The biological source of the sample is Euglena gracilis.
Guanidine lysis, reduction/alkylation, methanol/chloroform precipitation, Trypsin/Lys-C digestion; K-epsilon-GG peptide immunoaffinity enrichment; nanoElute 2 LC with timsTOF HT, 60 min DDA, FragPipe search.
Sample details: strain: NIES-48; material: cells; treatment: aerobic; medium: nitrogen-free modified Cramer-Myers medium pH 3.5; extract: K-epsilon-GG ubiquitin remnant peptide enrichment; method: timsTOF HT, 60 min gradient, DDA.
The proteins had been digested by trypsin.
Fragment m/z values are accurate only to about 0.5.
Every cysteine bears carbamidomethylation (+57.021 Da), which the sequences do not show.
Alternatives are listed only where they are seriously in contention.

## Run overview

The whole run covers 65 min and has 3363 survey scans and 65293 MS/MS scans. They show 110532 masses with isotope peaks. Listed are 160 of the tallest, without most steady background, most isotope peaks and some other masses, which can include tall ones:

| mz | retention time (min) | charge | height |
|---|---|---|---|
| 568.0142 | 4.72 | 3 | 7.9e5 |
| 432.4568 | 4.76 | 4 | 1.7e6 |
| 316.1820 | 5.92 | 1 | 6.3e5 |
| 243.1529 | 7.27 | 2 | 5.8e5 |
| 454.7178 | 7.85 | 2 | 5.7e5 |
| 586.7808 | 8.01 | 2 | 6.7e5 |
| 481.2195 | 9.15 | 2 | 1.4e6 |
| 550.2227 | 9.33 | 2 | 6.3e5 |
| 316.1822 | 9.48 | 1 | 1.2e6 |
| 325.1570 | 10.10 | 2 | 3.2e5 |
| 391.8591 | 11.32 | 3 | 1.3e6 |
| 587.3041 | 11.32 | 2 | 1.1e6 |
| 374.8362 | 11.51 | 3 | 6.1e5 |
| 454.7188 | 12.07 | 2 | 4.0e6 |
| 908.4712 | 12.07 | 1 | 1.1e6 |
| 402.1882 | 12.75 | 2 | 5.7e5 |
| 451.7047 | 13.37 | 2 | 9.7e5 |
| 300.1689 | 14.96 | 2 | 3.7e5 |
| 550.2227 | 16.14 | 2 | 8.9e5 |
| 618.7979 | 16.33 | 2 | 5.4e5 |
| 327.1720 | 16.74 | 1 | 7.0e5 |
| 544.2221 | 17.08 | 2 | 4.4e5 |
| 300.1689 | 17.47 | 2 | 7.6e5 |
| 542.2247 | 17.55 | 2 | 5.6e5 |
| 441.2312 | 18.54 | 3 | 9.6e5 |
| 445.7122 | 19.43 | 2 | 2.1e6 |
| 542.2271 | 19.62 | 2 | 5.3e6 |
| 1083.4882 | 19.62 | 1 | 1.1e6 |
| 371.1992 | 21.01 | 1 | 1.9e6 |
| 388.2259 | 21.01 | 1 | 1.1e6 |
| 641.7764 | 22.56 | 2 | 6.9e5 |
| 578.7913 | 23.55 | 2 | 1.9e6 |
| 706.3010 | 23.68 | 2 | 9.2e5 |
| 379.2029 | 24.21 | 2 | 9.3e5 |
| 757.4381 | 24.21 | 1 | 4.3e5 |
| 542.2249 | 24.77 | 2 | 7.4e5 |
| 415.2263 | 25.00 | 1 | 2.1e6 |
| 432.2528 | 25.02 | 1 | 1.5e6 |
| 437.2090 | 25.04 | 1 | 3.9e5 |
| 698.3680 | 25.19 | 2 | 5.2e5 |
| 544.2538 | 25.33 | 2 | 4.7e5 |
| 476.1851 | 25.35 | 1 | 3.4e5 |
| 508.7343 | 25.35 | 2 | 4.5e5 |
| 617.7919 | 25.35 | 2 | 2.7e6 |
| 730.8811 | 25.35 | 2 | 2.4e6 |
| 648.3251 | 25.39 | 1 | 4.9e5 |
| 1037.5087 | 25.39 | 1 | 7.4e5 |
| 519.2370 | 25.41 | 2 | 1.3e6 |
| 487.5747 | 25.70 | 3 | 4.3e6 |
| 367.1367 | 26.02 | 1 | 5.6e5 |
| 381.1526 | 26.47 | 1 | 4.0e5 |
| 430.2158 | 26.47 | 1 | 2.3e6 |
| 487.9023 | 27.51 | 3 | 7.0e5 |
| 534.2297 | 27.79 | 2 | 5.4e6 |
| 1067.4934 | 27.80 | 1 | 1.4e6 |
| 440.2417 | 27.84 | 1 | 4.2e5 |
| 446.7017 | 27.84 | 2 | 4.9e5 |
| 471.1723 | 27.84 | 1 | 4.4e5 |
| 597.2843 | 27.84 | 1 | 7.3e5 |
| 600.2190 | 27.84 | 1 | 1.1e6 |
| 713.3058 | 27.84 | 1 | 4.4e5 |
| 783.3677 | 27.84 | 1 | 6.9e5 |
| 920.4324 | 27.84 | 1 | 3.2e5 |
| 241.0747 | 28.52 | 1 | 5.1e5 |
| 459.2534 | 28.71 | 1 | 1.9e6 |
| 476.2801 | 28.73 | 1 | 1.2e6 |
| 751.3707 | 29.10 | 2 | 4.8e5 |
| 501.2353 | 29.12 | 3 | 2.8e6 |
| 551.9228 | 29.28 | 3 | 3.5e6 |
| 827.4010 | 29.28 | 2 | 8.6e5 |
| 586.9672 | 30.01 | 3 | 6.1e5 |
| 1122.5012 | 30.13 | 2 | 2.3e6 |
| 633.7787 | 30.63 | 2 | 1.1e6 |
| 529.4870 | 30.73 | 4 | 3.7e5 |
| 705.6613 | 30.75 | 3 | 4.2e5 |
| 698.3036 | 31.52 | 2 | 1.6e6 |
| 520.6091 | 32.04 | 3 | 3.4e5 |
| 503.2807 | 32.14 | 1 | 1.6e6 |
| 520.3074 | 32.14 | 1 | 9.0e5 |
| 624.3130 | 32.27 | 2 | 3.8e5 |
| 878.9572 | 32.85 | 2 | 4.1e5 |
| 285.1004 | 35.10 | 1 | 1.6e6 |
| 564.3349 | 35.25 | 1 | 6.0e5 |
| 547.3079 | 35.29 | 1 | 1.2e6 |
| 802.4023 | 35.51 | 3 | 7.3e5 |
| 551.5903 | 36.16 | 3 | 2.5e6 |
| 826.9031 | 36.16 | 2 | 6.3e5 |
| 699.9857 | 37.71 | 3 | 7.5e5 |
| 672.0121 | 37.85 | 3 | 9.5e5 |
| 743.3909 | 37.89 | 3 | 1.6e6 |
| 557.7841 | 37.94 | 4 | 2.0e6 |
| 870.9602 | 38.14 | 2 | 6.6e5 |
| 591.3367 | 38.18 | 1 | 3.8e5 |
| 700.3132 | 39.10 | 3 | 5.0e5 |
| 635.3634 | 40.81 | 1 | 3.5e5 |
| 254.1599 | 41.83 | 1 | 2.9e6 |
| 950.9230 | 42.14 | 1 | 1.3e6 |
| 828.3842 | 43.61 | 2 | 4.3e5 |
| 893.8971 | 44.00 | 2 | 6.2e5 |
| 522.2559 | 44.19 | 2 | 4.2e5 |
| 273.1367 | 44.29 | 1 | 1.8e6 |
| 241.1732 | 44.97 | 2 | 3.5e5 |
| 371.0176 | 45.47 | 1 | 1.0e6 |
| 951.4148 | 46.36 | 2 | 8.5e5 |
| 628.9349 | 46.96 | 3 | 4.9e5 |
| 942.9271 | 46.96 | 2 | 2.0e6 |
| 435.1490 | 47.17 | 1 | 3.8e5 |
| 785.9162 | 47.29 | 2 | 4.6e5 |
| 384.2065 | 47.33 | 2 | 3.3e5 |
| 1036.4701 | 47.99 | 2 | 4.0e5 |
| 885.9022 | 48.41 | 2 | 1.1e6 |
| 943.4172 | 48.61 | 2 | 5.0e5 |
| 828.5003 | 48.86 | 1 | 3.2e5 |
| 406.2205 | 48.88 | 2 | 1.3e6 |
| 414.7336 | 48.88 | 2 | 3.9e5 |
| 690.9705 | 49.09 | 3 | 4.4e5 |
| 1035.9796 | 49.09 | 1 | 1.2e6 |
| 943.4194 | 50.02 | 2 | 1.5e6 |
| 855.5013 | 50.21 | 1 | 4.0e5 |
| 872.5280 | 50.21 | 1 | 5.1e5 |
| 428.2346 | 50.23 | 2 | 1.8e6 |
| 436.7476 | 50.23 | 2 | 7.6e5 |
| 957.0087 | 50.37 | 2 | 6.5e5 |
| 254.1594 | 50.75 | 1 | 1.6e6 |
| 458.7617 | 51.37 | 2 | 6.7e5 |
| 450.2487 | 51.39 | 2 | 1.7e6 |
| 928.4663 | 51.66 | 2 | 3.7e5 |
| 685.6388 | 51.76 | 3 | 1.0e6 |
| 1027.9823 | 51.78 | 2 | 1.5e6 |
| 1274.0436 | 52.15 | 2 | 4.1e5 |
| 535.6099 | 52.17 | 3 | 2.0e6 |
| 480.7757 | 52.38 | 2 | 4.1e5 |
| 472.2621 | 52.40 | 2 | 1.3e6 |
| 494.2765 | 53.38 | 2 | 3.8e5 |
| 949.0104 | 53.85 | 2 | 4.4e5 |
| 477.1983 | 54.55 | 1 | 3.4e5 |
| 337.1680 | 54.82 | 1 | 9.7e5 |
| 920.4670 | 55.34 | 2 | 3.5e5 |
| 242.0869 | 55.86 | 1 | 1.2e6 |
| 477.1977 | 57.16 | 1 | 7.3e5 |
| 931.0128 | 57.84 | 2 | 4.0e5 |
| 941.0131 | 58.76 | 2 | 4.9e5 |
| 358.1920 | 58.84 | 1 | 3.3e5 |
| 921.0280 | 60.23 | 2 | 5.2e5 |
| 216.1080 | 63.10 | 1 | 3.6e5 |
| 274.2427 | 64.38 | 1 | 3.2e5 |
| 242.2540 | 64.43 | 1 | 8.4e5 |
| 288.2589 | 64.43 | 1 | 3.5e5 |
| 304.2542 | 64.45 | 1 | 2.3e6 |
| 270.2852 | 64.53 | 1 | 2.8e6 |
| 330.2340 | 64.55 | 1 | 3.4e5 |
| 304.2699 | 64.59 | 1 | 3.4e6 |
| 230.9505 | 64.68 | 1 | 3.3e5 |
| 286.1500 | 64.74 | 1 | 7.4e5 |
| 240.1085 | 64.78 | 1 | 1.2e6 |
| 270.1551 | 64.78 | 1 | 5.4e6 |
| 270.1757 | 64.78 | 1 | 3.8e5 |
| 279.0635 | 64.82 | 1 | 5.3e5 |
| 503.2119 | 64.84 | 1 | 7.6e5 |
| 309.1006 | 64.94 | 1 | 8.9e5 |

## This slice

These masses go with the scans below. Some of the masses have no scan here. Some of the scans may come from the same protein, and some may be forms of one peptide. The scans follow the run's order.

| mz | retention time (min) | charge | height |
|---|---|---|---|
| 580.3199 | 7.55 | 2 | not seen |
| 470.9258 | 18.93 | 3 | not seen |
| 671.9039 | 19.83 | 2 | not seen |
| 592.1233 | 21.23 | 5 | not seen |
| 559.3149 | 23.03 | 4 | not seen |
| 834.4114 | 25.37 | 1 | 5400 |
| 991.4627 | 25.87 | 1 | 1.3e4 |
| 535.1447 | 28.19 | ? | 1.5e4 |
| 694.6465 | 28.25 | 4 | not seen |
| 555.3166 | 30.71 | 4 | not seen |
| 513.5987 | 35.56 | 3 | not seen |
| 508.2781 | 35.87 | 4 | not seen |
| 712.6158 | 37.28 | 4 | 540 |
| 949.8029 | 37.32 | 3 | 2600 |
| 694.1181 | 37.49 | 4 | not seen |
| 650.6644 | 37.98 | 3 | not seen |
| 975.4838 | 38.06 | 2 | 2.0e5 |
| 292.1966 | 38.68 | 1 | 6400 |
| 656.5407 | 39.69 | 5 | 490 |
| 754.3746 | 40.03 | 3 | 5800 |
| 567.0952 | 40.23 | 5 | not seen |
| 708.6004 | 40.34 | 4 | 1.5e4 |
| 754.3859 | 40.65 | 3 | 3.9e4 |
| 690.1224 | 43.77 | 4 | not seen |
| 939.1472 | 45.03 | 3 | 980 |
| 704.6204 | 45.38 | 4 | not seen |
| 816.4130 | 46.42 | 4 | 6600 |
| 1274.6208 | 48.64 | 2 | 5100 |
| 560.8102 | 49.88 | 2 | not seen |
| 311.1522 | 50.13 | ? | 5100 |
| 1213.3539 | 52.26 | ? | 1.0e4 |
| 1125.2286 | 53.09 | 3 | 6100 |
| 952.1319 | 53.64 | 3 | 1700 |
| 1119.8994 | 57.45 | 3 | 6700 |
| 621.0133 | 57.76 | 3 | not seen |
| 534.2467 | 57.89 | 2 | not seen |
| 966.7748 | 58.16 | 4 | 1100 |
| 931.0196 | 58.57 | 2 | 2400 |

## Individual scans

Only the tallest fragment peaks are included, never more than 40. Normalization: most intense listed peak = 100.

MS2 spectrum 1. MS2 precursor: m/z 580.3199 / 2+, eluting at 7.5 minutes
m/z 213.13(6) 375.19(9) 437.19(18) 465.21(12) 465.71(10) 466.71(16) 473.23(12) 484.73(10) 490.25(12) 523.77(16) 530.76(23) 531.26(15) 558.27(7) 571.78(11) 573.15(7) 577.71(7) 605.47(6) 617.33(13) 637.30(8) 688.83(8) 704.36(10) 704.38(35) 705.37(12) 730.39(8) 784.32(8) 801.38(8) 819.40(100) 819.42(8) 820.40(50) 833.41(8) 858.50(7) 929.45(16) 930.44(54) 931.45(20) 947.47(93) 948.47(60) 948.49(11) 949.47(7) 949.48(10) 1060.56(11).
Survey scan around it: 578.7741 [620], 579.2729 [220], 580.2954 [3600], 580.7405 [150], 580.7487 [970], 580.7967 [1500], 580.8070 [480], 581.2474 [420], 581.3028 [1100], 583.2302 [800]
Suggested sequence: VLQDSK[+114.0429]LDK (0.98)
Annotation:
y3 +LDK	375.19
y4 +K[+114.0429]	617.33
y5 +S	704.38
y6 +D	819.40
y7 +Q	947.47
y8 +L	1060.56
y8 2+	530.76
b2 +VL	213.13
y6-H2O	801.38
y7-H2O	929.45
y7-NH3	930.44
y7-H2O 2+	465.21
y5 13C	705.37
y7-NH3 13C	931.45
y7 13C	948.47

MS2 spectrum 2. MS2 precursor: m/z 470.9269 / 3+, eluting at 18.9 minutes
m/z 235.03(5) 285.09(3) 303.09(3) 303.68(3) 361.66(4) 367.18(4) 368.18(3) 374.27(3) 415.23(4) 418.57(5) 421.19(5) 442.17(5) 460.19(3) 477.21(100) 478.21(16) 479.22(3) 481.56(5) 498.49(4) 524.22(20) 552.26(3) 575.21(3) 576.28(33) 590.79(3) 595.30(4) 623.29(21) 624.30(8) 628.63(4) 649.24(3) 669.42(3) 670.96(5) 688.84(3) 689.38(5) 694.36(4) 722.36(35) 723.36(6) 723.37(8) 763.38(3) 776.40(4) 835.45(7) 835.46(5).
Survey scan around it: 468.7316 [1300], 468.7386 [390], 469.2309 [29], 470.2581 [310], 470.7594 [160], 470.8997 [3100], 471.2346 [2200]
Suggested sequence: ASVHEVVLVGGSTR (0.90)
Annotation:
y5	477.21
y6 +V	576.28
y7 +L	689.38
b5	524.22
b6 +V	623.29
b7 +V	722.36
b7 2+	361.66
b8 +L	835.45
y5-NH3	460.19
y5 13C	478.21
b6 13C	624.30
b7 13C	723.36

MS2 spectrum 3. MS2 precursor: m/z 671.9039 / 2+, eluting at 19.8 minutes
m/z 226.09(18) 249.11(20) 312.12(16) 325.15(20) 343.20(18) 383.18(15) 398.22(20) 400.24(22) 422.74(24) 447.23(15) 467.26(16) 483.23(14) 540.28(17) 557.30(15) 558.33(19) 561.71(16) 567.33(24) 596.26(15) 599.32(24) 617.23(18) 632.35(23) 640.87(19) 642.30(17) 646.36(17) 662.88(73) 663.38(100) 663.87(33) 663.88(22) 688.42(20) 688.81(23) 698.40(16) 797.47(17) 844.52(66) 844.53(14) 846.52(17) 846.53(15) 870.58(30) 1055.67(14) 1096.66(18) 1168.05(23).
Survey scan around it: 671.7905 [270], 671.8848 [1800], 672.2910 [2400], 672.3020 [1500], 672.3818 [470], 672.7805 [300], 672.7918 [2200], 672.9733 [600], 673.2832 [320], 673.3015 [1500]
Suggested sequence: QTVAVGVIKSVNK (0.95)
Annotation:
y4	447.23
y6 +IK	688.42
y8 +GV	844.52
y8 2+	422.74
b4	400.24
y3-NH3	343.20
y5-NH3	558.33
y11-NH3	1096.66
b3-NH3	312.12
b4-NH3	383.18
y5-H2O or y11 2+	557.30
prec-H2O 2+	663.38

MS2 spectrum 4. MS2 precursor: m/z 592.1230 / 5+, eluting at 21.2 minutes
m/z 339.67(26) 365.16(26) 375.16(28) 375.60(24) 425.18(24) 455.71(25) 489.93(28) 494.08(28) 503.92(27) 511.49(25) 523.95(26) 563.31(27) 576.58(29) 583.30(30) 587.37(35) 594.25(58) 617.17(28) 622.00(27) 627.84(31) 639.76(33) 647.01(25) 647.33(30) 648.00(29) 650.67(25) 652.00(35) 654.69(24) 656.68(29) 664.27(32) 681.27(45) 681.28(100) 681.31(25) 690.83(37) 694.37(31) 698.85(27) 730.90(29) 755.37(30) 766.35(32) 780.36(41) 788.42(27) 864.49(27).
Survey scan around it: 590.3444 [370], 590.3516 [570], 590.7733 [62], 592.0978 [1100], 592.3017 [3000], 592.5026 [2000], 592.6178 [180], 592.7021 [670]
Suggested sequence: unidentified

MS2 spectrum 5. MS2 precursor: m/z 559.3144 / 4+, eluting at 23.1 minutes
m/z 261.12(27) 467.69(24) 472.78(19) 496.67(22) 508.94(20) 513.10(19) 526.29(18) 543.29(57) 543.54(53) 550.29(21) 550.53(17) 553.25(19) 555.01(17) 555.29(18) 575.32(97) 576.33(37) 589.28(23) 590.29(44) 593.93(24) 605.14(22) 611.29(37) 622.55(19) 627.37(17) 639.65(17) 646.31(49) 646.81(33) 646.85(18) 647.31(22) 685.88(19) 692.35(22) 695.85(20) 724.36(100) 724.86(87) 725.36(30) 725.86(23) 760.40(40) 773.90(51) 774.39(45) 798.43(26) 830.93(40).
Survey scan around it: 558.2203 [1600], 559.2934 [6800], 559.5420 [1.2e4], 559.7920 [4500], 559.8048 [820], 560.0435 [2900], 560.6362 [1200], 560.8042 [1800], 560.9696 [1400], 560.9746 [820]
Suggested sequence: FAVRDM[+15.9949]RQTVAVGVIKSVNK (0.90)
Annotation:
y2 +NK	261.12
y5 +KSV	575.32
b5	589.28
b10 2+	611.29
b11 2+ +A	646.31
b12 2+ +V	695.85
b13 2+ +G	724.36
b14 2+ +V	773.90
b15 2+ +I	830.93
prec-H2O 4+	555.01
y5 13C	576.33

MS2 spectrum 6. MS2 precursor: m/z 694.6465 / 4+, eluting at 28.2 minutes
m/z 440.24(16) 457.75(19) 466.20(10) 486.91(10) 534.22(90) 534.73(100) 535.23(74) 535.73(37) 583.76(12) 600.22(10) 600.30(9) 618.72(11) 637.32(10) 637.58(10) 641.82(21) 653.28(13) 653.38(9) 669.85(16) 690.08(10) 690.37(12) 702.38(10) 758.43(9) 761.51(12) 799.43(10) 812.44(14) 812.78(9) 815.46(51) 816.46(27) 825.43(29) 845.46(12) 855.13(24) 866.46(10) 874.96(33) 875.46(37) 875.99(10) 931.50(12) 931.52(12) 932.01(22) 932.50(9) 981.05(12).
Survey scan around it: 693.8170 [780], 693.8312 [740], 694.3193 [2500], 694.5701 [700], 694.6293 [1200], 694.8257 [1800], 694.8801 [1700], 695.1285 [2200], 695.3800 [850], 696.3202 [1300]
Suggested sequence: VLQDSKLDKASVHEVVLVGGSTRIPK (0.90)
Annotation:
y7	758.43
y8 +G	815.46
b15 2+	825.43
b17 2+ +VL	931.50
b18 2+ +V	981.05
b6-H2O	653.28
y17 2+ or b16 2+	874.96
prec-H2O 4+	690.37
y8 13C	816.46

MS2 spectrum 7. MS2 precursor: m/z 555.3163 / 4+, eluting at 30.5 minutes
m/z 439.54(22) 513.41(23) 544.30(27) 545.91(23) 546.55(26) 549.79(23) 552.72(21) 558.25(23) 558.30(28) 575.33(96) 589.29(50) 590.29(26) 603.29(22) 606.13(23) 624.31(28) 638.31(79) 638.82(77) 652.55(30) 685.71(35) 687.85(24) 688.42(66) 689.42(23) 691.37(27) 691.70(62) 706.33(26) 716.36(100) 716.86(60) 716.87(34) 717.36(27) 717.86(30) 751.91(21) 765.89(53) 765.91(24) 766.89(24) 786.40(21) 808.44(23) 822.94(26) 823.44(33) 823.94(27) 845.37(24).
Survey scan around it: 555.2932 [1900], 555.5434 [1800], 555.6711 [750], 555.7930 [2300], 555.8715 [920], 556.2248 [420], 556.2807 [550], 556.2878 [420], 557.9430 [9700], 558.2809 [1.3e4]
Relative to scan 5, the neutral mass is about 15.99 Da lighter. The peaks in common include scan 5's b5 and y5. Moved by the same mass, divided by the ion's charge: scan 5's b11 2+ to 638.31, b12 2+ to 687.85, b13 2+ to 716.36, b14 2+ to 765.89.
Suggested sequence: FAVRDMRQTVAVGVIKSVNK (0.90)
Annotation:
y5	575.33
y6 +I	688.42
b5	589.29
b11 2+	638.31
b12 2+ +V	687.85
b13 2+ +G	716.36
b14 2+ +V	765.89
y5-NH3	558.30
b5 13C	590.29
y6 13C	689.42

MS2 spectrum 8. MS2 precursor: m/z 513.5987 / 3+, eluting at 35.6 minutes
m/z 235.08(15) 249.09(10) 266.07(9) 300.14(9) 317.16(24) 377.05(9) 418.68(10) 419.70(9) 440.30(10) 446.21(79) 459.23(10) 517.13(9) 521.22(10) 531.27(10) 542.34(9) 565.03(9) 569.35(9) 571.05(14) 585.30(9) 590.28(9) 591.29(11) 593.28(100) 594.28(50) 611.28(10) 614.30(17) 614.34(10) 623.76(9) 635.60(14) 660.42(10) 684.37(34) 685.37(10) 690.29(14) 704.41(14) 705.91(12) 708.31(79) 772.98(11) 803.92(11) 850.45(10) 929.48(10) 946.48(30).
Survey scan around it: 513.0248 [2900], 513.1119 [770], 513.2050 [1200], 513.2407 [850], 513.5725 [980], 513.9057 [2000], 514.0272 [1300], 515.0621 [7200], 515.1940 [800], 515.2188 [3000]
Suggested sequence: no reliable match

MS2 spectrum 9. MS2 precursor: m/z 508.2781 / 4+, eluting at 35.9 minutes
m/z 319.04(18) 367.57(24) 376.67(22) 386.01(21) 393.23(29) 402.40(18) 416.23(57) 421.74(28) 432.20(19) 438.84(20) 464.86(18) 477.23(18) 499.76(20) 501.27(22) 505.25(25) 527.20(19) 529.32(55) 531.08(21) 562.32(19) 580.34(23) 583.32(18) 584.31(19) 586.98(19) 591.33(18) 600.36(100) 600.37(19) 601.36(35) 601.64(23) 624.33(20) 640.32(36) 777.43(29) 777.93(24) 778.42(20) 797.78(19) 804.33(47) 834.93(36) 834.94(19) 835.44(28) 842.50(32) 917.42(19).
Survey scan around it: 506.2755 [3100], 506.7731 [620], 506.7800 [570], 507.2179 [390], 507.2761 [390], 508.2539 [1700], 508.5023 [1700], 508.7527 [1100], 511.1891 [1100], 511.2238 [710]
Suggested sequence: LTFDCRPGAIGK[+114.0429]ALQLR (0.90)
Annotation:
y3 +QLR	416.23
y4 +L	529.32
y5 +A	600.36
y6 +K[+114.0429]	842.50
y6 2+	421.74
y13 2+	777.43
y14 2+ +D	834.93
b4	477.23
y5-NH3	583.32

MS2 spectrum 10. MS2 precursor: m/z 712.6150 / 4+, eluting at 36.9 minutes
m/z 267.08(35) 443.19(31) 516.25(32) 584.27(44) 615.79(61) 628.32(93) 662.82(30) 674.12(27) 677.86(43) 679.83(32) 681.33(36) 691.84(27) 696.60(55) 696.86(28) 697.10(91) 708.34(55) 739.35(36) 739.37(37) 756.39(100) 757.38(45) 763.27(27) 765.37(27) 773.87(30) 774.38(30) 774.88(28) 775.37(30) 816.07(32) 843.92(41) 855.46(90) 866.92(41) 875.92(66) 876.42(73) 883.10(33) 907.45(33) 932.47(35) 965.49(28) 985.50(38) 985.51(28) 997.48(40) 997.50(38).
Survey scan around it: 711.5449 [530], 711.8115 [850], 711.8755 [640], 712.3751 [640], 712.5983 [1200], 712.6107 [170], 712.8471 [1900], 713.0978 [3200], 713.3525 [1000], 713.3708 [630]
Suggested sequence: EAEIKNGRLAM[+15.9949]IGM[+15.9949]FGLEVQSHVTGK (0.90)
Annotation:
y6	628.32
y7 +Q	756.39
y8 +V	855.46
b4	443.19
b14 2+	773.87
b16 2+ +FG	876.42
b17 2+ +L	932.47
b18 2+ +E	997.48
y19-H2O 3+	696.86
b12-H2O 2+	662.82
b13-NH3 2+ or b13-H2O 2+	691.84
b14-NH3 2+ or b14-H2O 2+	765.37
prec-H2O 4+	708.34
y7 13C	757.38

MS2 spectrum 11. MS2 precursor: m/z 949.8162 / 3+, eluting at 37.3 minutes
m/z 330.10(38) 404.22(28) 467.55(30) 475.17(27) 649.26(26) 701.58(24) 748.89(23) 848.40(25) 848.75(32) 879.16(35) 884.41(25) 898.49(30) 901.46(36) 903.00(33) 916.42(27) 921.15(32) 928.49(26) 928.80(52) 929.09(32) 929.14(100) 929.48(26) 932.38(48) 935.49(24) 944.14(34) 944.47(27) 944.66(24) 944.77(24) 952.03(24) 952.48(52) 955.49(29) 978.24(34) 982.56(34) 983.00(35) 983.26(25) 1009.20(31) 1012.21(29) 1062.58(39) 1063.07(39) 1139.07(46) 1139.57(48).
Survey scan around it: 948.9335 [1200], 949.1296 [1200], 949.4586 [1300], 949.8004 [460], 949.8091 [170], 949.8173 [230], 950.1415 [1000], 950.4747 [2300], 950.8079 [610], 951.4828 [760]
Suggested sequence: EAEIKNGRLAM[+15.9949]IGM[+15.9949]FGLEVQSHVTGK (0.60)
Annotation:
y4	404.22
y21 2+	1139.57
b3 +EAE	330.10
b8	898.49
b13 3+	467.55
b17 2+	932.38
b23 3+	848.75
b25 3+ +TG	901.46
prec-H2O 3+	944.14

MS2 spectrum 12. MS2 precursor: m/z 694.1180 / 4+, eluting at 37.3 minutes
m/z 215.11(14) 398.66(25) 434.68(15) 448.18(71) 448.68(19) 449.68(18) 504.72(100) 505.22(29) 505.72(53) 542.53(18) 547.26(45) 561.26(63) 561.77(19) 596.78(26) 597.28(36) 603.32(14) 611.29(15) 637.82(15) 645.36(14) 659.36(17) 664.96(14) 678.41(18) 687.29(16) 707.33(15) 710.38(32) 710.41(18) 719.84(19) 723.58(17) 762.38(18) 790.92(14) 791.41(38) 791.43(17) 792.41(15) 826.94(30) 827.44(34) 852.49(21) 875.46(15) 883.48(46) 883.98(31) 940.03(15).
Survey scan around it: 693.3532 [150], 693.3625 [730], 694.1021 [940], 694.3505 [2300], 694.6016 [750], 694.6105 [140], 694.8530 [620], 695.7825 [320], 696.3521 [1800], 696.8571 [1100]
Suggested sequence: DGQTREHALLAYTLGVKQM[+15.9949]IVATNK (0.90)
Annotation:
y6	645.36
y14 2+	791.41
y15 2+ +A	827.44
y16 2+ +L	883.48
y17 2+ +L	940.03
b6	687.29
b8 2+ +HA	448.18
b9 2+ +L	504.72
b10 2+ +L	561.26
b11 2+ +A	597.28
b12 2+ +Y	678.41
b13-H2O 2+	719.84
y12 2+ or a6	659.36
y13 2+ or b19 3+	710.38

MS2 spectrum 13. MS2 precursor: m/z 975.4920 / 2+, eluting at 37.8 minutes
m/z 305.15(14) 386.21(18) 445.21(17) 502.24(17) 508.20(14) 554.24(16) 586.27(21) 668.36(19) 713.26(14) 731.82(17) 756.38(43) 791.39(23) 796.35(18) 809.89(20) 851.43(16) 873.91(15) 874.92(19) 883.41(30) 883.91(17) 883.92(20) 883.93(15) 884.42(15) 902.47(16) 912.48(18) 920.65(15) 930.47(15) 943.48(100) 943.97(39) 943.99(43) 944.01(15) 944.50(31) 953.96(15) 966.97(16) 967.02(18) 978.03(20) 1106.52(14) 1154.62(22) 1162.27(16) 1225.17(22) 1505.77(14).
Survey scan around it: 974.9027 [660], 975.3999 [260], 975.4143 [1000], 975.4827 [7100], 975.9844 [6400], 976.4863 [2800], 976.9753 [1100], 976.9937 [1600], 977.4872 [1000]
Suggested sequence: LAM[+15.9949]IGM[+15.9949]FGLEVQSHVTGK (0.99)
Annotation:
y3 +TGK	305.15
y7	756.38
y11	1154.62
y14 +GM[+15.9949]F	1505.77
y15 2+ +I	809.89
y16 2+ +M[+15.9949]	883.41
b4	445.21
b5 +G	502.24
b7 +M[+15.9949]F	796.35
b16 2+	873.91
b17 2+ +G	902.47
y4-H2O	386.21

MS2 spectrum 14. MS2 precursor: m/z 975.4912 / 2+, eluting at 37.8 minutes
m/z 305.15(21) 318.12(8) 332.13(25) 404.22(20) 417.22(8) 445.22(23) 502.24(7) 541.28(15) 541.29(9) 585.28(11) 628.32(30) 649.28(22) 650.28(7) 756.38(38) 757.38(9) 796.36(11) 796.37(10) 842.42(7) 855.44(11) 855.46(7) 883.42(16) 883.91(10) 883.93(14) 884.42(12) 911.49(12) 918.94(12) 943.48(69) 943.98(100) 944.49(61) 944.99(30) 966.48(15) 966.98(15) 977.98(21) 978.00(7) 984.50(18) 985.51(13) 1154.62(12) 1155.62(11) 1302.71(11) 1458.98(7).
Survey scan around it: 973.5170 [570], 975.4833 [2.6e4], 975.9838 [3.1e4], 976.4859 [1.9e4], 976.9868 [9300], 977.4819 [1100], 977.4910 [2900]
The same precursor as scan 13 and at about the same time. Shared peaks include that scan's b4, b5, b7, y3, y7, y11 and y16 2+.
Suggested sequence: LAM[+15.9949]IGM[+15.9949]FGLEVQSHVTGK (0.99)
Annotation:
y3 +TGK	305.15
y4 +V	404.22
y5 +H	541.28
y6 +S	628.32
y7 +Q	756.38
y8 +V	855.44
y9 +E	984.50
y11 +GL	1154.62
y16 2+	883.42
y17 2+ +A	918.94
b3 +LAM[+15.9949]	332.13
b4 +I	445.22
b5 +G	502.24
b6 +M[+15.9949]	649.28
b7 +F	796.36
a4	417.22
b6 13C	650.28
y7 13C	757.38
y9 13C	985.51
y11 13C	1155.62

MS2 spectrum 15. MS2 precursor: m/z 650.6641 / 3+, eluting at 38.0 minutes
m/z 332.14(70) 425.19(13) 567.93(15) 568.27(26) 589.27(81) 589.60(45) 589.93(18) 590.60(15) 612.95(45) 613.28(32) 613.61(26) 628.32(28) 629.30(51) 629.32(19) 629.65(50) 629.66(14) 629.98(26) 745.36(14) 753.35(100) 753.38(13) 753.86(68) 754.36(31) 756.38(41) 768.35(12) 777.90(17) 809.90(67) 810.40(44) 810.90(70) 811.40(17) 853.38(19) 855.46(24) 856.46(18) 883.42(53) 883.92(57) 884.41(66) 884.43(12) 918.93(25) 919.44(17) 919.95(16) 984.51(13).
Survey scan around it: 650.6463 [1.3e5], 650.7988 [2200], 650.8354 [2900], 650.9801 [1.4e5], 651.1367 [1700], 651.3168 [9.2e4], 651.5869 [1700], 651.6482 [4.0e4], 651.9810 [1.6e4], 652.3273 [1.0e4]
The same neutral mass as scan 14, at another charge and at about the same time. The peaks in common include scan 14's b3, y6, y7, y8, y9 and y17 2+.
Suggested sequence: LAM[+15.9949]IGM[+15.9949]FGLEVQSHVTGK (0.99)
Annotation:
y6	628.32
y7 +Q	756.38
y8 +V	855.46
y9 +E	984.51
y14 2+	753.35
y15 2+ +I	809.90
y16 2+ +M[+15.9949]	883.92
y16 3+	589.60
y17 2+ +A	918.93
y17 3+	612.95
b3 +LAM[+15.9949]	332.14
b8	853.38
a7	768.35

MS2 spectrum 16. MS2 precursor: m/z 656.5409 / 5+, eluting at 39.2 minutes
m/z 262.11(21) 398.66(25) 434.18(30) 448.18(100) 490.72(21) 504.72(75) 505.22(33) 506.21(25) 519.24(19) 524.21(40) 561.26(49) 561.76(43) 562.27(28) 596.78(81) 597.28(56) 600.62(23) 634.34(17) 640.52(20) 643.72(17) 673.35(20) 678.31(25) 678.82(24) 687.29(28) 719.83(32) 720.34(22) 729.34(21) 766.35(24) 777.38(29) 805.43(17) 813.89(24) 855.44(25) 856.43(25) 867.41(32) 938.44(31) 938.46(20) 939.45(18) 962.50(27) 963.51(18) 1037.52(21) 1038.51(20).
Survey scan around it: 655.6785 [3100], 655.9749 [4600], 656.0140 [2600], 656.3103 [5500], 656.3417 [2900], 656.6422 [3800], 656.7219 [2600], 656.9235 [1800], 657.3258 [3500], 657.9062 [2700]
Relative to scan 12, this peptide measures about 505.23 Da heavier. Shared peaks include scan 12's b6, b8 2+, b9 2+, b10 2+ and b12 2+.
Suggested sequence: DGQTREHALLAYTLGVKQM[+15.9949]IVATNKFDDK (0.99)
Annotation:
y2 +DK	262.11
y4 +FD	524.21
y6 +NK	766.35
y7 +T	867.41
y7 2+	434.18
y8 +A	938.44
y9 +V	1037.52
y9 2+	519.24
y15 2+	855.44
y17 2+ +TL	962.50
b6	687.29
b8 2+ +HA	448.18
b9 2+ +L	504.72
b10 2+ +L	561.26
b11 2+ +A	596.78
b12 2+ +Y	678.31
b13 2+ +T	729.34
b15 2+ +LG	813.89
y5-H2O	634.34

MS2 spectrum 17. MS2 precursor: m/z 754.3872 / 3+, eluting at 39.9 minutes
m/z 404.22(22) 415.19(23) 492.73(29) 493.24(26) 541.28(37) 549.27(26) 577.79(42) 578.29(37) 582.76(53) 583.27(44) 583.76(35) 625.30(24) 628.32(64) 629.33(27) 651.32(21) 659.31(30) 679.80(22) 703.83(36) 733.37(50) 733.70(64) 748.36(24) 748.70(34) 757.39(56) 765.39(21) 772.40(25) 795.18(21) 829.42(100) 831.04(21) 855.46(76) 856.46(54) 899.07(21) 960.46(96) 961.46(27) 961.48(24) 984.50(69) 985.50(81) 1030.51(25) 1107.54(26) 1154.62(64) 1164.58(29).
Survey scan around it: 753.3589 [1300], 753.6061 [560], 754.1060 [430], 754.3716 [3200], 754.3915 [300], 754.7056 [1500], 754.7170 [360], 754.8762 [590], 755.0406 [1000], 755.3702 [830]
Against scan 15, this peptide measures about 311.17 Da heavier. Shared peaks include that scan's y6, y8 and y9. Moved by the same mass: that scan's b8 to 1164.58 (b11 here).
Suggested sequence: NGRLAM[+15.9949]IGMFGLEVQSHVTGK (0.99)
Annotation:
y4	404.22
y5 +H	541.28
y6 +S	628.32
y8 +VQ	855.46
y9 +E	984.50
y9 2+	492.73
y10 2+ +L	549.27
y11 +G	1154.62
y11 2+	577.79
y12 2+ +F	651.32
b6	659.31
b7 +I	772.40
b8 +G	829.42
b8 2+	415.19
b9 +M	960.46
b10 +F	1107.54
b11 +G	1164.58
b11 2+	582.76
b13 2+ +LE	703.83
prec-H2O 3+	748.70
y6 13C	629.33
b9 13C	961.46

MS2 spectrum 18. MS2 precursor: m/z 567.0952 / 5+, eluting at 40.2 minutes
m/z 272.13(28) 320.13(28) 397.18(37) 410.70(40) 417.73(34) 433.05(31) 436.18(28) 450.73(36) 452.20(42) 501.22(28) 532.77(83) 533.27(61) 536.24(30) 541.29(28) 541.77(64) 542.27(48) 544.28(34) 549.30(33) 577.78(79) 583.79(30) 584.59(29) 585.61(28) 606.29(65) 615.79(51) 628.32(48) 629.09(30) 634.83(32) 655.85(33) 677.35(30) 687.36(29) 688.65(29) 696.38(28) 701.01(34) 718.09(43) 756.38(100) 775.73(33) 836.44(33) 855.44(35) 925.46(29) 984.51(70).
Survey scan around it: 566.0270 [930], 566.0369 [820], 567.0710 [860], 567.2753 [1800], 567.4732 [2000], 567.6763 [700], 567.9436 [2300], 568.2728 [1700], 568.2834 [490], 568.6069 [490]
Compared with scan 10, this peptide measures about 15.99 Da lighter. Recurring here: that scan's y6, y7 and y8.
Suggested sequence: EAEIKNGRLAM[+15.9949]IGMFGLEVQSHVTGK (0.65); alternatively EAEIKNGRLAMIGM[+15.9949]FGLEVQSHVTGK (0.25)
Localization is not certain.
Annotation for the first candidate:
y5	541.29
y6 +S	628.32
y7 +Q	756.38
y8 +V	855.44
y9 +E	984.51
y10 2+ +L	549.30
b10 2+	541.77

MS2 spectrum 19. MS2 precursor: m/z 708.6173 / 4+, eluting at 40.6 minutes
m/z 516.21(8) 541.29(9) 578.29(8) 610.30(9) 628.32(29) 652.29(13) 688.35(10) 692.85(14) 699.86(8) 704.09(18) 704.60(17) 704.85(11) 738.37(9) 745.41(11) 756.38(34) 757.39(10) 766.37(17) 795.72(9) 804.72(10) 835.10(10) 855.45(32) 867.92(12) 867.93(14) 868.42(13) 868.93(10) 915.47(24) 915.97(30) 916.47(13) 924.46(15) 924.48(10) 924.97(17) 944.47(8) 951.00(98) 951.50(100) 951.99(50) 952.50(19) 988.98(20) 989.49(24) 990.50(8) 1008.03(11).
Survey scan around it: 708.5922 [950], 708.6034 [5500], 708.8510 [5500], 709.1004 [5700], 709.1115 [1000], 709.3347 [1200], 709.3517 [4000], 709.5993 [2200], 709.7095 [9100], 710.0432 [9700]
Against scan 10, this peptide measures about 15.99 Da lighter. Shared peaks include scan 10's y6, y7 and y8. Shifted by that mass, divided by the ion's charge: scan 10's b16 2+ to 867.93, b17 2+ to 924.46, b18 2+ to 988.98.
Suggested sequence: EAEIKNGRLAM[+15.9949]IGMFGLEVQSHVTGK (0.75); alternatively EAEIKNGRLAMIGM[+15.9949]FGLEVQSHVTGK (0.15)
Localization is not certain.
Annotation for the first candidate:
y5	541.29
y6 +S	628.32
y7 +Q	756.38
y8 +V	855.45
y14 2+	745.41
b16 2+	867.93
b17 2+ +L	924.46
b18 2+ +E	988.98
y6-H2O	610.30
y7-H2O	738.37
y7 13C	757.39

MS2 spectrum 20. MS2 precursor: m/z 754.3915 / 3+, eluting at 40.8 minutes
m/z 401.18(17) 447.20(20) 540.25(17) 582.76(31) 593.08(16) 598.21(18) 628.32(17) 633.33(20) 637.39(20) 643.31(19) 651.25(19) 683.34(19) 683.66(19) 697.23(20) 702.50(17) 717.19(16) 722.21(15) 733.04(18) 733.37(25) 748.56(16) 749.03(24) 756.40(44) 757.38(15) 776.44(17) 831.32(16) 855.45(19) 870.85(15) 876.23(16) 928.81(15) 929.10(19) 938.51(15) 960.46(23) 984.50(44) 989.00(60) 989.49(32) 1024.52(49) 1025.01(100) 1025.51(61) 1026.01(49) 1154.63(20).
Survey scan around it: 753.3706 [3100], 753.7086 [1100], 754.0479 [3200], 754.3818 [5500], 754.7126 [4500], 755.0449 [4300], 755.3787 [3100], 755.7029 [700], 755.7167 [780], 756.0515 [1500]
Suggested sequence: NGRLAMIGM[+15.9949]FGLEVQSHVTGK (0.45); alternatively NGRLAM[+15.9949]IGMFGLEVQSHVTGK (0.45)
Localization is not certain.
Annotation for the first candidate:
y6	628.32
y8 +VQ	855.45
y9 +E	984.50
y11 +GL	1154.63
y12 2+ +F	651.25
b6	643.31
b9 +IGM[+15.9949]	960.46
b11 2+ +FG	582.76
y10-H2O 2+ or y15 3+	540.25
y7 or b7	756.40
prec-H2O 3+	748.56

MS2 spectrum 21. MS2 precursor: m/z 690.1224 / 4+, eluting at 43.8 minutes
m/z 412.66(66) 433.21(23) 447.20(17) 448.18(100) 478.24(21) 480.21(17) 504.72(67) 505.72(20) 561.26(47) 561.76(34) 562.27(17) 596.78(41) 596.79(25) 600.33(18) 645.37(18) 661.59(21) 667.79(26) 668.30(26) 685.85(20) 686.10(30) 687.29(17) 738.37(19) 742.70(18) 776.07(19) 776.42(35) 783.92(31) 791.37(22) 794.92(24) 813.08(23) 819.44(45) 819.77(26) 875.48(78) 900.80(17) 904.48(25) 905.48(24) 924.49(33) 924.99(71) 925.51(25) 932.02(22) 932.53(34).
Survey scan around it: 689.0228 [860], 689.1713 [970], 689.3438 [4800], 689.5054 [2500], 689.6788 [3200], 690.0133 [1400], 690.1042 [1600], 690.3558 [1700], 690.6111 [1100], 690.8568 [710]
Against scan 12, this peptide measures about 15.98 Da lighter. The peaks in common include scan 12's b8 2+, b9 2+, b10 2+ and y6. Shifted by that mass, divided by the ion's charge: that scan's y14 2+ to 783.92, y15 2+ to 819.44, y16 2+ to 875.48, y17 2+ to 932.53.
Suggested sequence: DGQTREHALLAYTLGVKQMIVATNK (0.99)
Annotation:
y4	433.21
y6 +IV	645.37
y7 +M	776.42
y8 +Q	904.48
y14 2+	783.92
y15 2+ +A	819.44
y16 2+ +L	875.48
y17 2+ +L	932.53
b7 2+	412.66
b8 2+ +A	448.18
b9 2+ +L	504.72
b10 2+ +L	561.26
b11 2+ +A	596.78
b18 3+	661.59
prec-H2O 4+	685.85

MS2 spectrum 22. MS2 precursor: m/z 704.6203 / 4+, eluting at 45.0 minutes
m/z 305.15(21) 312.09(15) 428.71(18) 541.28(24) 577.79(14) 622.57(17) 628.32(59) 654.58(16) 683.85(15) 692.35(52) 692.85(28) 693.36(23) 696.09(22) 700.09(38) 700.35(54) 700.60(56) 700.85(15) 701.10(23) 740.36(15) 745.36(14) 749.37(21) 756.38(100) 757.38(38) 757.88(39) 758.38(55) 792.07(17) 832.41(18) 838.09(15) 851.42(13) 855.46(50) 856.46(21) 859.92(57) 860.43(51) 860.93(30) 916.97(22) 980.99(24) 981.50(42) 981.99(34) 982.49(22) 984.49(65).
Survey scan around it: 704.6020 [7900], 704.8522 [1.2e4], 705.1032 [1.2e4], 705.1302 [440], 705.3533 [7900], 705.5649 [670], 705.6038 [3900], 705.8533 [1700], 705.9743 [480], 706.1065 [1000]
Against scan 10, the neutral mass is about 31.98 Da lighter. Recurring here: scan 10's y6, y7 and y8. Moved by the same mass, divided by the ion's charge: scan 10's b14 2+ to 758.38, b17 2+ to 916.97, b18 2+ to 981.50.
Suggested sequence: EAEIKNGRLAMIGMFGLEVQSHVTGK (0.99)
Annotation:
y3 +TGK	305.15
y5 +HV	541.28
y6 +S	628.32
y7 +Q	756.38
y8 +V	855.46
y9 +E	984.49
y11 2+ +GL	577.79
y14 2+ +GMF	745.36
y22 3+	792.07
b13 2+	692.85
b14 2+ +M	758.38
b16 2+ +FG	859.92
b17 2+ +L	916.97
b18 2+ +E	981.50
b18 3+	654.58
b23 3+	838.09
b3-H2O	312.09
b13-NH3 2+ or b13-H2O 2+	683.85
b16-NH3 2+ or b16-H2O 2+	851.42
prec-H2O 4+	700.35
y7 13C	757.38
y8 13C	856.46

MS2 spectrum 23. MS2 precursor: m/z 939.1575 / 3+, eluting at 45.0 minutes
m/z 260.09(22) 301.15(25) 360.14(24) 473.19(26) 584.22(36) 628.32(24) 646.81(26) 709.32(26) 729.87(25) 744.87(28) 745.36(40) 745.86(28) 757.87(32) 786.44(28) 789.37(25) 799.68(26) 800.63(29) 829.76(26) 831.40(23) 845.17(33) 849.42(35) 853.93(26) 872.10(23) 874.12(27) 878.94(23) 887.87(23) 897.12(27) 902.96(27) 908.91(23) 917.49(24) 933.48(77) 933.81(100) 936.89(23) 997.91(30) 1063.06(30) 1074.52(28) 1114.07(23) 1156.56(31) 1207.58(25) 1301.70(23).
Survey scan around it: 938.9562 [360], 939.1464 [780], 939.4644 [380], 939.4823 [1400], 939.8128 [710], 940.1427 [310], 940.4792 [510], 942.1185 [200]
Suggested sequence: EAEIKNGRLAMIGMFGLEVQSHVTGK (0.60)
Annotation:
y6	628.32
y12	1301.70
y14 2+ +GM	745.36
y17 2+ +AMI	902.96
y23 3+	829.76
b14 2+	757.87
b15 2+ +F	831.40
y21-H2O 2+	1114.07
prec-H2O 3+	933.48

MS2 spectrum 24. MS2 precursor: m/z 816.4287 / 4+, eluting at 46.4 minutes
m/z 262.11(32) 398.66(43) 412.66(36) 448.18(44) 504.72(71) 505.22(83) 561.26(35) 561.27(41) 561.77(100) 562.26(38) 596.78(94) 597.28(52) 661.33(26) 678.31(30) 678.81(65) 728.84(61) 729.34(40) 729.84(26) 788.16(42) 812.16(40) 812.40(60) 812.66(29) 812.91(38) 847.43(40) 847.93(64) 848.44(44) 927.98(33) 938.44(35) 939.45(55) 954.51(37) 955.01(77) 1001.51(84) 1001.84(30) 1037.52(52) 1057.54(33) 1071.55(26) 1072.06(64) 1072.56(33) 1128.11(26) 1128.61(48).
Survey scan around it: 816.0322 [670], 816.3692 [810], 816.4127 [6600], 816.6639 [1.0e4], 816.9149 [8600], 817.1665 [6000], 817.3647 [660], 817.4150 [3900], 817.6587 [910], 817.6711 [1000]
Against scan 16, this peptide measures about 15.98 Da lighter. Shared peaks include that scan's b8 2+, b9 2+, b10 2+, b11 2+, b12 2+, y2, y8 and y9. Shifted by that mass, divided by the ion's charge: that scan's y15 2+ to 847.93, y17 2+ to 954.51.
Suggested sequence: DGQTREHALLAYTLGVKQMIVATNKFDDK (0.99)
Annotation:
y2 +DK	262.11
y8	938.44
y9 +V	1037.52
y15 2+	847.93
y17 2+ +TL	954.51
y19 2+ +AY	1072.06
y20 2+ +L	1128.61
b7 2+	412.66
b8 2+ +A	448.18
b9 2+ +L	504.72
b10 2+ +L	561.27
b11 2+ +A	596.78
b12 2+ +Y	678.31
b13 2+ +T	728.84
b17 2+	927.98
b18 3+ +Q	661.33
b19 2+ +M	1057.54
b27 3+	1001.51
prec-H2O 4+	812.16

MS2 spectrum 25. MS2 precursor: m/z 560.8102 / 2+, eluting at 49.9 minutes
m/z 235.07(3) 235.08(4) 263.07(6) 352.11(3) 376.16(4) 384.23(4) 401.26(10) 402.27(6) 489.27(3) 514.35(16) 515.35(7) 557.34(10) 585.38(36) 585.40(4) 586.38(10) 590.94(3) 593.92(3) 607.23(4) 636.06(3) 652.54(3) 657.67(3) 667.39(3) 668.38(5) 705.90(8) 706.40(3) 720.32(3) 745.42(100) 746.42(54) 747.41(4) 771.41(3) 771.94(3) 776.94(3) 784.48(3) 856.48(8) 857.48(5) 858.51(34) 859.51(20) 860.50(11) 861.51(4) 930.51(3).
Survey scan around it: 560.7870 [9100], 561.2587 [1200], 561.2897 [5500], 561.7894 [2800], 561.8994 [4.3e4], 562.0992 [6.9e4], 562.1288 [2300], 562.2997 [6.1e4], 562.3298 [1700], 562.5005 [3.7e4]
Suggested sequence: DFICAILIR (0.99)
Annotation:
y3 +LIR	401.26
y4 +I	514.35
y5 +A	585.38
y6 +C	745.42
y7 +I	858.51
b2 +DF	263.07
b3 +I	376.16
b5 +CA	607.23
b6 +I	720.32
y3-NH3	384.23
a2	235.08
y4 13C	515.35
y6 13C	746.42
y7 13C	859.51

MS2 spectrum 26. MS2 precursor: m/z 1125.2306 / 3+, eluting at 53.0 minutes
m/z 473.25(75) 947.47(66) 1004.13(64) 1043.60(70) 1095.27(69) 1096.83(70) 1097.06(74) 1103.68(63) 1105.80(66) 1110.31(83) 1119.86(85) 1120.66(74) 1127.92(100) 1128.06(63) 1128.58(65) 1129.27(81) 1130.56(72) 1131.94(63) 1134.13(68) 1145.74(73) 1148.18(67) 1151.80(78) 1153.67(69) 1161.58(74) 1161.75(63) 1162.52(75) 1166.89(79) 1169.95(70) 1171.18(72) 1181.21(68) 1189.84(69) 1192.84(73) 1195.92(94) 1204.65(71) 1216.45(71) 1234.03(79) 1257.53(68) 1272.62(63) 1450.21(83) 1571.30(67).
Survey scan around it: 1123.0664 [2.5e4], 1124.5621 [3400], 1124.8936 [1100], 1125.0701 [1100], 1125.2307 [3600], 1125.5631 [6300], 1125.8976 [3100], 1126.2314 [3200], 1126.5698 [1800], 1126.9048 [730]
Suggested sequence: DFIKNM[+15.9949]ITGTSQADAAVLVIDSTTGGFEAGISK (0.60)
Annotation:
y24 2+	1169.95
b18 2+	947.47
b23 2+	1204.65
b28 2+	1450.21

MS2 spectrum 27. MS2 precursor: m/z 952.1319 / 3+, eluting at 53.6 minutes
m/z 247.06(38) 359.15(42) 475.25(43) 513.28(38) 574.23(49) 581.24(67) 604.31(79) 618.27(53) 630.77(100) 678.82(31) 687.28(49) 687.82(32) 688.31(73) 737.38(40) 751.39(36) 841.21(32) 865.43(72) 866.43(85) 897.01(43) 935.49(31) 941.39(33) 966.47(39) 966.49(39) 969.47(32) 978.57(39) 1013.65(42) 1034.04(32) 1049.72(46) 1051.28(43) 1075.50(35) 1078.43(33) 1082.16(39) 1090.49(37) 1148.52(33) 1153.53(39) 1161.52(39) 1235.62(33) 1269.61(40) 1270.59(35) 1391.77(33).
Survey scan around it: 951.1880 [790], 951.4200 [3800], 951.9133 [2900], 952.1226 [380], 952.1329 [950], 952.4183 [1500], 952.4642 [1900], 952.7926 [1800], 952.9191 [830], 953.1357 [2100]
Suggested sequence: NMITGTSQADAAVLVIDSTTGGFEAGISK (0.90)
Annotation:
y5	475.25
y6 +E	604.31
y7 +F	751.39
y9 +GG	865.43
y10 +T	966.47
y13 +DST	1269.61
y22 2+	1075.50
b3 +NMI	359.15
b6 +TGT	618.27
b11	1090.49
b12 +A	1161.52
b14 2+ +VL	687.82
b7-NH3	688.31
y13 13C	1270.59

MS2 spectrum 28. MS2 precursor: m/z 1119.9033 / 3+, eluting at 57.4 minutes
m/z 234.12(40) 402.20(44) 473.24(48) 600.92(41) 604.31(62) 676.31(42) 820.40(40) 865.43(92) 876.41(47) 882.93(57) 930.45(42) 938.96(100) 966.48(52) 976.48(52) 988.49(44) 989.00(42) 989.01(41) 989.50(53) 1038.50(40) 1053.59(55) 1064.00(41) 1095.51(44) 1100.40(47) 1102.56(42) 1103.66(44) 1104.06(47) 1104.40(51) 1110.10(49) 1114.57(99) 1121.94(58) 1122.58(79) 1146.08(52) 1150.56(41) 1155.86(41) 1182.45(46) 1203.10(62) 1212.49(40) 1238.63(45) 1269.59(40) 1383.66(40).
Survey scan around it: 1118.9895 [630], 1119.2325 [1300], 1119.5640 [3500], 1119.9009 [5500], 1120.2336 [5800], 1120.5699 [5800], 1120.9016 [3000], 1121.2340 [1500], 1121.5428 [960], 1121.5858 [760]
Relative to scan 27, this peptide measures about 503.31 Da heavier. Recurring here: that scan's y6, y9, y10 and y13.
Suggested sequence: DFIKNMITGTSQADAAVLVIDSTTGGFEAGISK (0.90)
Annotation:
y2 +SK	234.12
y6	604.31
y9 +GGF	865.43
y10 +T	966.48
y13 +DST	1269.59
y20 2+	976.48
b18 2+	938.96
b19 2+ +V	988.49
b21 2+ +ID	1102.56
b22 2+ +S	1146.08
y18 2+ or b17 2+	882.93

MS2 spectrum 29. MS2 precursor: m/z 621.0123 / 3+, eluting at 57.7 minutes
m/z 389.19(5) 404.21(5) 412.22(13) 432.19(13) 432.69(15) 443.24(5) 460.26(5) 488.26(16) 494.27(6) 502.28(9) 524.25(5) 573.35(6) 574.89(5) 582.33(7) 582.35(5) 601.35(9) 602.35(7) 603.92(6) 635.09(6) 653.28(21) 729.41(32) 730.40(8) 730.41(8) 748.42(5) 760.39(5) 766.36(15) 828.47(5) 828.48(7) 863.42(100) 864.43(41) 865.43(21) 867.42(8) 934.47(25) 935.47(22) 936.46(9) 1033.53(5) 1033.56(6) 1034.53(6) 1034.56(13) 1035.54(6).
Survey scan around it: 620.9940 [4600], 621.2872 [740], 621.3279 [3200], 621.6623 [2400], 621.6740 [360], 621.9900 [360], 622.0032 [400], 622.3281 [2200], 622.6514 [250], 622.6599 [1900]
Suggested sequence: FAVVALQVVAPLEYWR (0.99)
Annotation:
y3 +YWR	524.25
y4 +E	653.28
y5 +L	766.36
y6 +P	863.42
y6 2+	432.69
y7 +A	934.47
y8 +V	1033.56
b5	488.26
b6 +L	601.35
b7 +Q	729.41
b8 +V	828.48
y5-H2O	748.42
a4	389.19
a5	460.26
a6	573.35
b7 13C	730.40
y6 13C	864.43

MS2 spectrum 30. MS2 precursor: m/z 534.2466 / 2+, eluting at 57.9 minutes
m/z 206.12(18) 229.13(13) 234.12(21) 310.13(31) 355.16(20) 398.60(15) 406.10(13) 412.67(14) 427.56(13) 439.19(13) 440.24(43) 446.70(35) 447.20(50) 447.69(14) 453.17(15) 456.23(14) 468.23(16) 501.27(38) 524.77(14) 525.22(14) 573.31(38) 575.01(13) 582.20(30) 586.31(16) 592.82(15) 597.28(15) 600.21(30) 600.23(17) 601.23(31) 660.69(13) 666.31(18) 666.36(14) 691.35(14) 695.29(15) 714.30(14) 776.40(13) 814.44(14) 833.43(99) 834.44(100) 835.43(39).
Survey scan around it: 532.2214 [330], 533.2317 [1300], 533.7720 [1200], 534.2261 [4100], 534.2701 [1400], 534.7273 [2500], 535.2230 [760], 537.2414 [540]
Suggested sequence: no reliable match

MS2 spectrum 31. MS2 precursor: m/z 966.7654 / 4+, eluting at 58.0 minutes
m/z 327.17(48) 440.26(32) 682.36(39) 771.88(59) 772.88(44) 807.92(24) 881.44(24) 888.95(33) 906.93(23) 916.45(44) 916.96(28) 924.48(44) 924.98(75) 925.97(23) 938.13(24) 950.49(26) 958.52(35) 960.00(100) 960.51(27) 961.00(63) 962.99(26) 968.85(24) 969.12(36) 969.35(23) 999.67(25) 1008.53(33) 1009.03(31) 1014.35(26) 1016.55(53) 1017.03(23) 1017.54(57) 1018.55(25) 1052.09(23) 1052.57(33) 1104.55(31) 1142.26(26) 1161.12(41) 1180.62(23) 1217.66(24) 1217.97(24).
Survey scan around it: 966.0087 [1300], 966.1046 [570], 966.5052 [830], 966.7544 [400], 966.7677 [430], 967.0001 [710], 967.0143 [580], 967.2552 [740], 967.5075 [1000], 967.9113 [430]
Suggested sequence: not identified

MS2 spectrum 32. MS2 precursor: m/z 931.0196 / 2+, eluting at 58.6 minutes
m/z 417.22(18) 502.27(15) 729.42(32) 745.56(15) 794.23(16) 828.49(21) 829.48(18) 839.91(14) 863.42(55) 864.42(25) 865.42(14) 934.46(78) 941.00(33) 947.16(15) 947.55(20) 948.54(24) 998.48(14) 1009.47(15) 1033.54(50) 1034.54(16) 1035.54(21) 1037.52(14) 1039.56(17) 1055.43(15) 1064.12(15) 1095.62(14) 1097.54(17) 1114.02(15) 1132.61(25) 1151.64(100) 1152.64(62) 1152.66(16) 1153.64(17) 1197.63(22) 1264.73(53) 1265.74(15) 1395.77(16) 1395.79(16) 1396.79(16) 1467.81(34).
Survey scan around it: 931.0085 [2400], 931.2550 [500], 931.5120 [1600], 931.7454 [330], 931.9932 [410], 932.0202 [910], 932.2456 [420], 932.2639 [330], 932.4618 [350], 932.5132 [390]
Same neutral mass as scan 29, in a different charge state. Recurring here: scan 29's b7, b8, y6, y7 and y8.
Suggested sequence: FAVVALQVVAPLEYWR (0.90)
Annotation:
y6	863.42
y7 +A	934.46
y8 +V	1033.54
y9 +V	1132.61
b4	417.22
b7 +ALQ	729.42
b8 +V	828.49
b10 +VA	998.48
b11 +P	1095.62
y6 13C	864.42
y8 13C	1034.54

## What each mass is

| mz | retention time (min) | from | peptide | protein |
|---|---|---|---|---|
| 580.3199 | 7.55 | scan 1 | VLQDSK[+114.0429]LDK | Heat shock protein 70 (Q6WGI4) |
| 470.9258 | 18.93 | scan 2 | ASVHEVVLVGGSTR | Heat shock protein 70 (Q6WGI4) |
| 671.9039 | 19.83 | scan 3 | QTVAVGVIKSVNK | TEF |
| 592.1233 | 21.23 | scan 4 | unknown | - |
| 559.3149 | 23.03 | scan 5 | FAVRDM[+15.9949]RQTVAVGVIKSVNK | a variant or close relative of TEF |
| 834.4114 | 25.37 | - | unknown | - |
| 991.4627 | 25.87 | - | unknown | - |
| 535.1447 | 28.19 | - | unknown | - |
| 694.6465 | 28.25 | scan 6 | VLQDSKLDKASVHEVVLVGGSTRIPK | Heat shock protein 70 (Q6WGI4) |
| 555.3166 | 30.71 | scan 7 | FAVRDMRQTVAVGVIKSVNK | a variant or close relative of TEF |
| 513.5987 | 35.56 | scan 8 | unknown | - |
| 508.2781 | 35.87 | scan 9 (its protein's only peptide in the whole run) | LTFDCRPGAIGK[+114.0429]ALQLR | MATX (rests on one peptide) |
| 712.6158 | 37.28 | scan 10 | EAEIKNGRLAM[+15.9949]IGM[+15.9949]FGLEVQSHVTGK | Chloroplast light-harvesting complex I protein Lhca1 (A4QPI5) |
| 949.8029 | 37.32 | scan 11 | EAEIKNGRLAM[+15.9949]IGM[+15.9949]FGLEVQSHVTGK (uncertain) | Chloroplast light-harvesting complex I protein Lhca1 (A4QPI5), if the peptide is right |
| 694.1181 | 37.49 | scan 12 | DGQTREHALLAYTLGVKQM[+15.9949]IVATNK | TEF |
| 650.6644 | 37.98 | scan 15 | LAM[+15.9949]IGM[+15.9949]FGLEVQSHVTGK | Chloroplast light-harvesting complex I protein Lhca1 (A4QPI5) |
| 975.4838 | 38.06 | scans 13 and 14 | LAM[+15.9949]IGM[+15.9949]FGLEVQSHVTGK | Chloroplast light-harvesting complex I protein Lhca1 (A4QPI5) |
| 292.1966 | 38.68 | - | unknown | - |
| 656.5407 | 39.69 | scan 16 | DGQTREHALLAYTLGVKQM[+15.9949]IVATNKFDDK | TEF |
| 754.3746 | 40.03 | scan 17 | NGRLAM[+15.9949]IGMFGLEVQSHVTGK | Chloroplast light-harvesting complex I protein Lhca1 (A4QPI5) |
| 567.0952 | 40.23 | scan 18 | EAEIKNGRLAM[+15.9949]IGMFGLEVQSHVTGK (site uncertain) | Chloroplast light-harvesting complex I protein Lhca1 (A4QPI5) |
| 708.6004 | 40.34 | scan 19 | EAEIKNGRLAM[+15.9949]IGMFGLEVQSHVTGK (site uncertain) | Chloroplast light-harvesting complex I protein Lhca1 (A4QPI5) |
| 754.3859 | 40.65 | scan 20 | NGRLAMIGM[+15.9949]FGLEVQSHVTGK (site uncertain) | Chloroplast light-harvesting complex I protein Lhca1 (A4QPI5) |
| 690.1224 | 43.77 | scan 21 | DGQTREHALLAYTLGVKQMIVATNK | TEF |
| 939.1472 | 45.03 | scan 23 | EAEIKNGRLAMIGMFGLEVQSHVTGK (uncertain) | Chloroplast light-harvesting complex I protein Lhca1 (A4QPI5), if the peptide is right |
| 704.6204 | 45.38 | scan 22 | EAEIKNGRLAMIGMFGLEVQSHVTGK | Chloroplast light-harvesting complex I protein Lhca1 (A4QPI5) |
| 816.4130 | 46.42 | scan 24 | DGQTREHALLAYTLGVKQMIVATNKFDDK | TEF |
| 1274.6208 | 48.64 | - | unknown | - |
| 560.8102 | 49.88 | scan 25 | DFICAILIR | 40S small subunit ribosomal protein Eug1 (A0A7L5NZU5) |
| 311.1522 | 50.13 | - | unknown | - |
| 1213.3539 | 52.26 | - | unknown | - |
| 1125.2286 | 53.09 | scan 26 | DFIKNM[+15.9949]ITGTSQADAAVLVIDSTTGGFEAGISK (uncertain) | TEF, if the peptide is right |
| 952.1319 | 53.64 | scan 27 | NMITGTSQADAAVLVIDSTTGGFEAGISK | TEF |
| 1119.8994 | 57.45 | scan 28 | DFIKNMITGTSQADAAVLVIDSTTGGFEAGISK | TEF |
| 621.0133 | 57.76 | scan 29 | FAVVALQVVAPLEYWR | Chloroplast light-harvesting complex I protein Lhca1 (A4QPI5) |
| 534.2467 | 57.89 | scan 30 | unknown | - |
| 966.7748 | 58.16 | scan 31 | unknown | - |
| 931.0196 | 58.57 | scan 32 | FAVVALQVVAPLEYWR | Chloroplast light-harvesting complex I protein Lhca1 (A4QPI5) |

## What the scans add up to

- Scans 1, 2 and 6: 3 peptides of Heat shock protein 70 (Q6WGI4, Euglena gracilis). These scans cover residues 303-328 of its 463 residues.
- Scans 3, 5, 7, 12, 16, 21, 24, 27 and 28: 6 peptides of Elongation factor 1-alpha (TEF, P14963, Euglena gracilis) or of its close relatives. Scan 26 may belong here too.
- Scans 10, 13, 14, 15, 17, 18, 19, 20, 22, 29 and 32: 4 peptides of Chloroplast light-harvesting complex I protein Lhca1 (A4QPI5, Euglena gracilis). These scans cover residues 797-812 and 844-869 of its 1081 residues. Scans 11 and 23 may belong here too.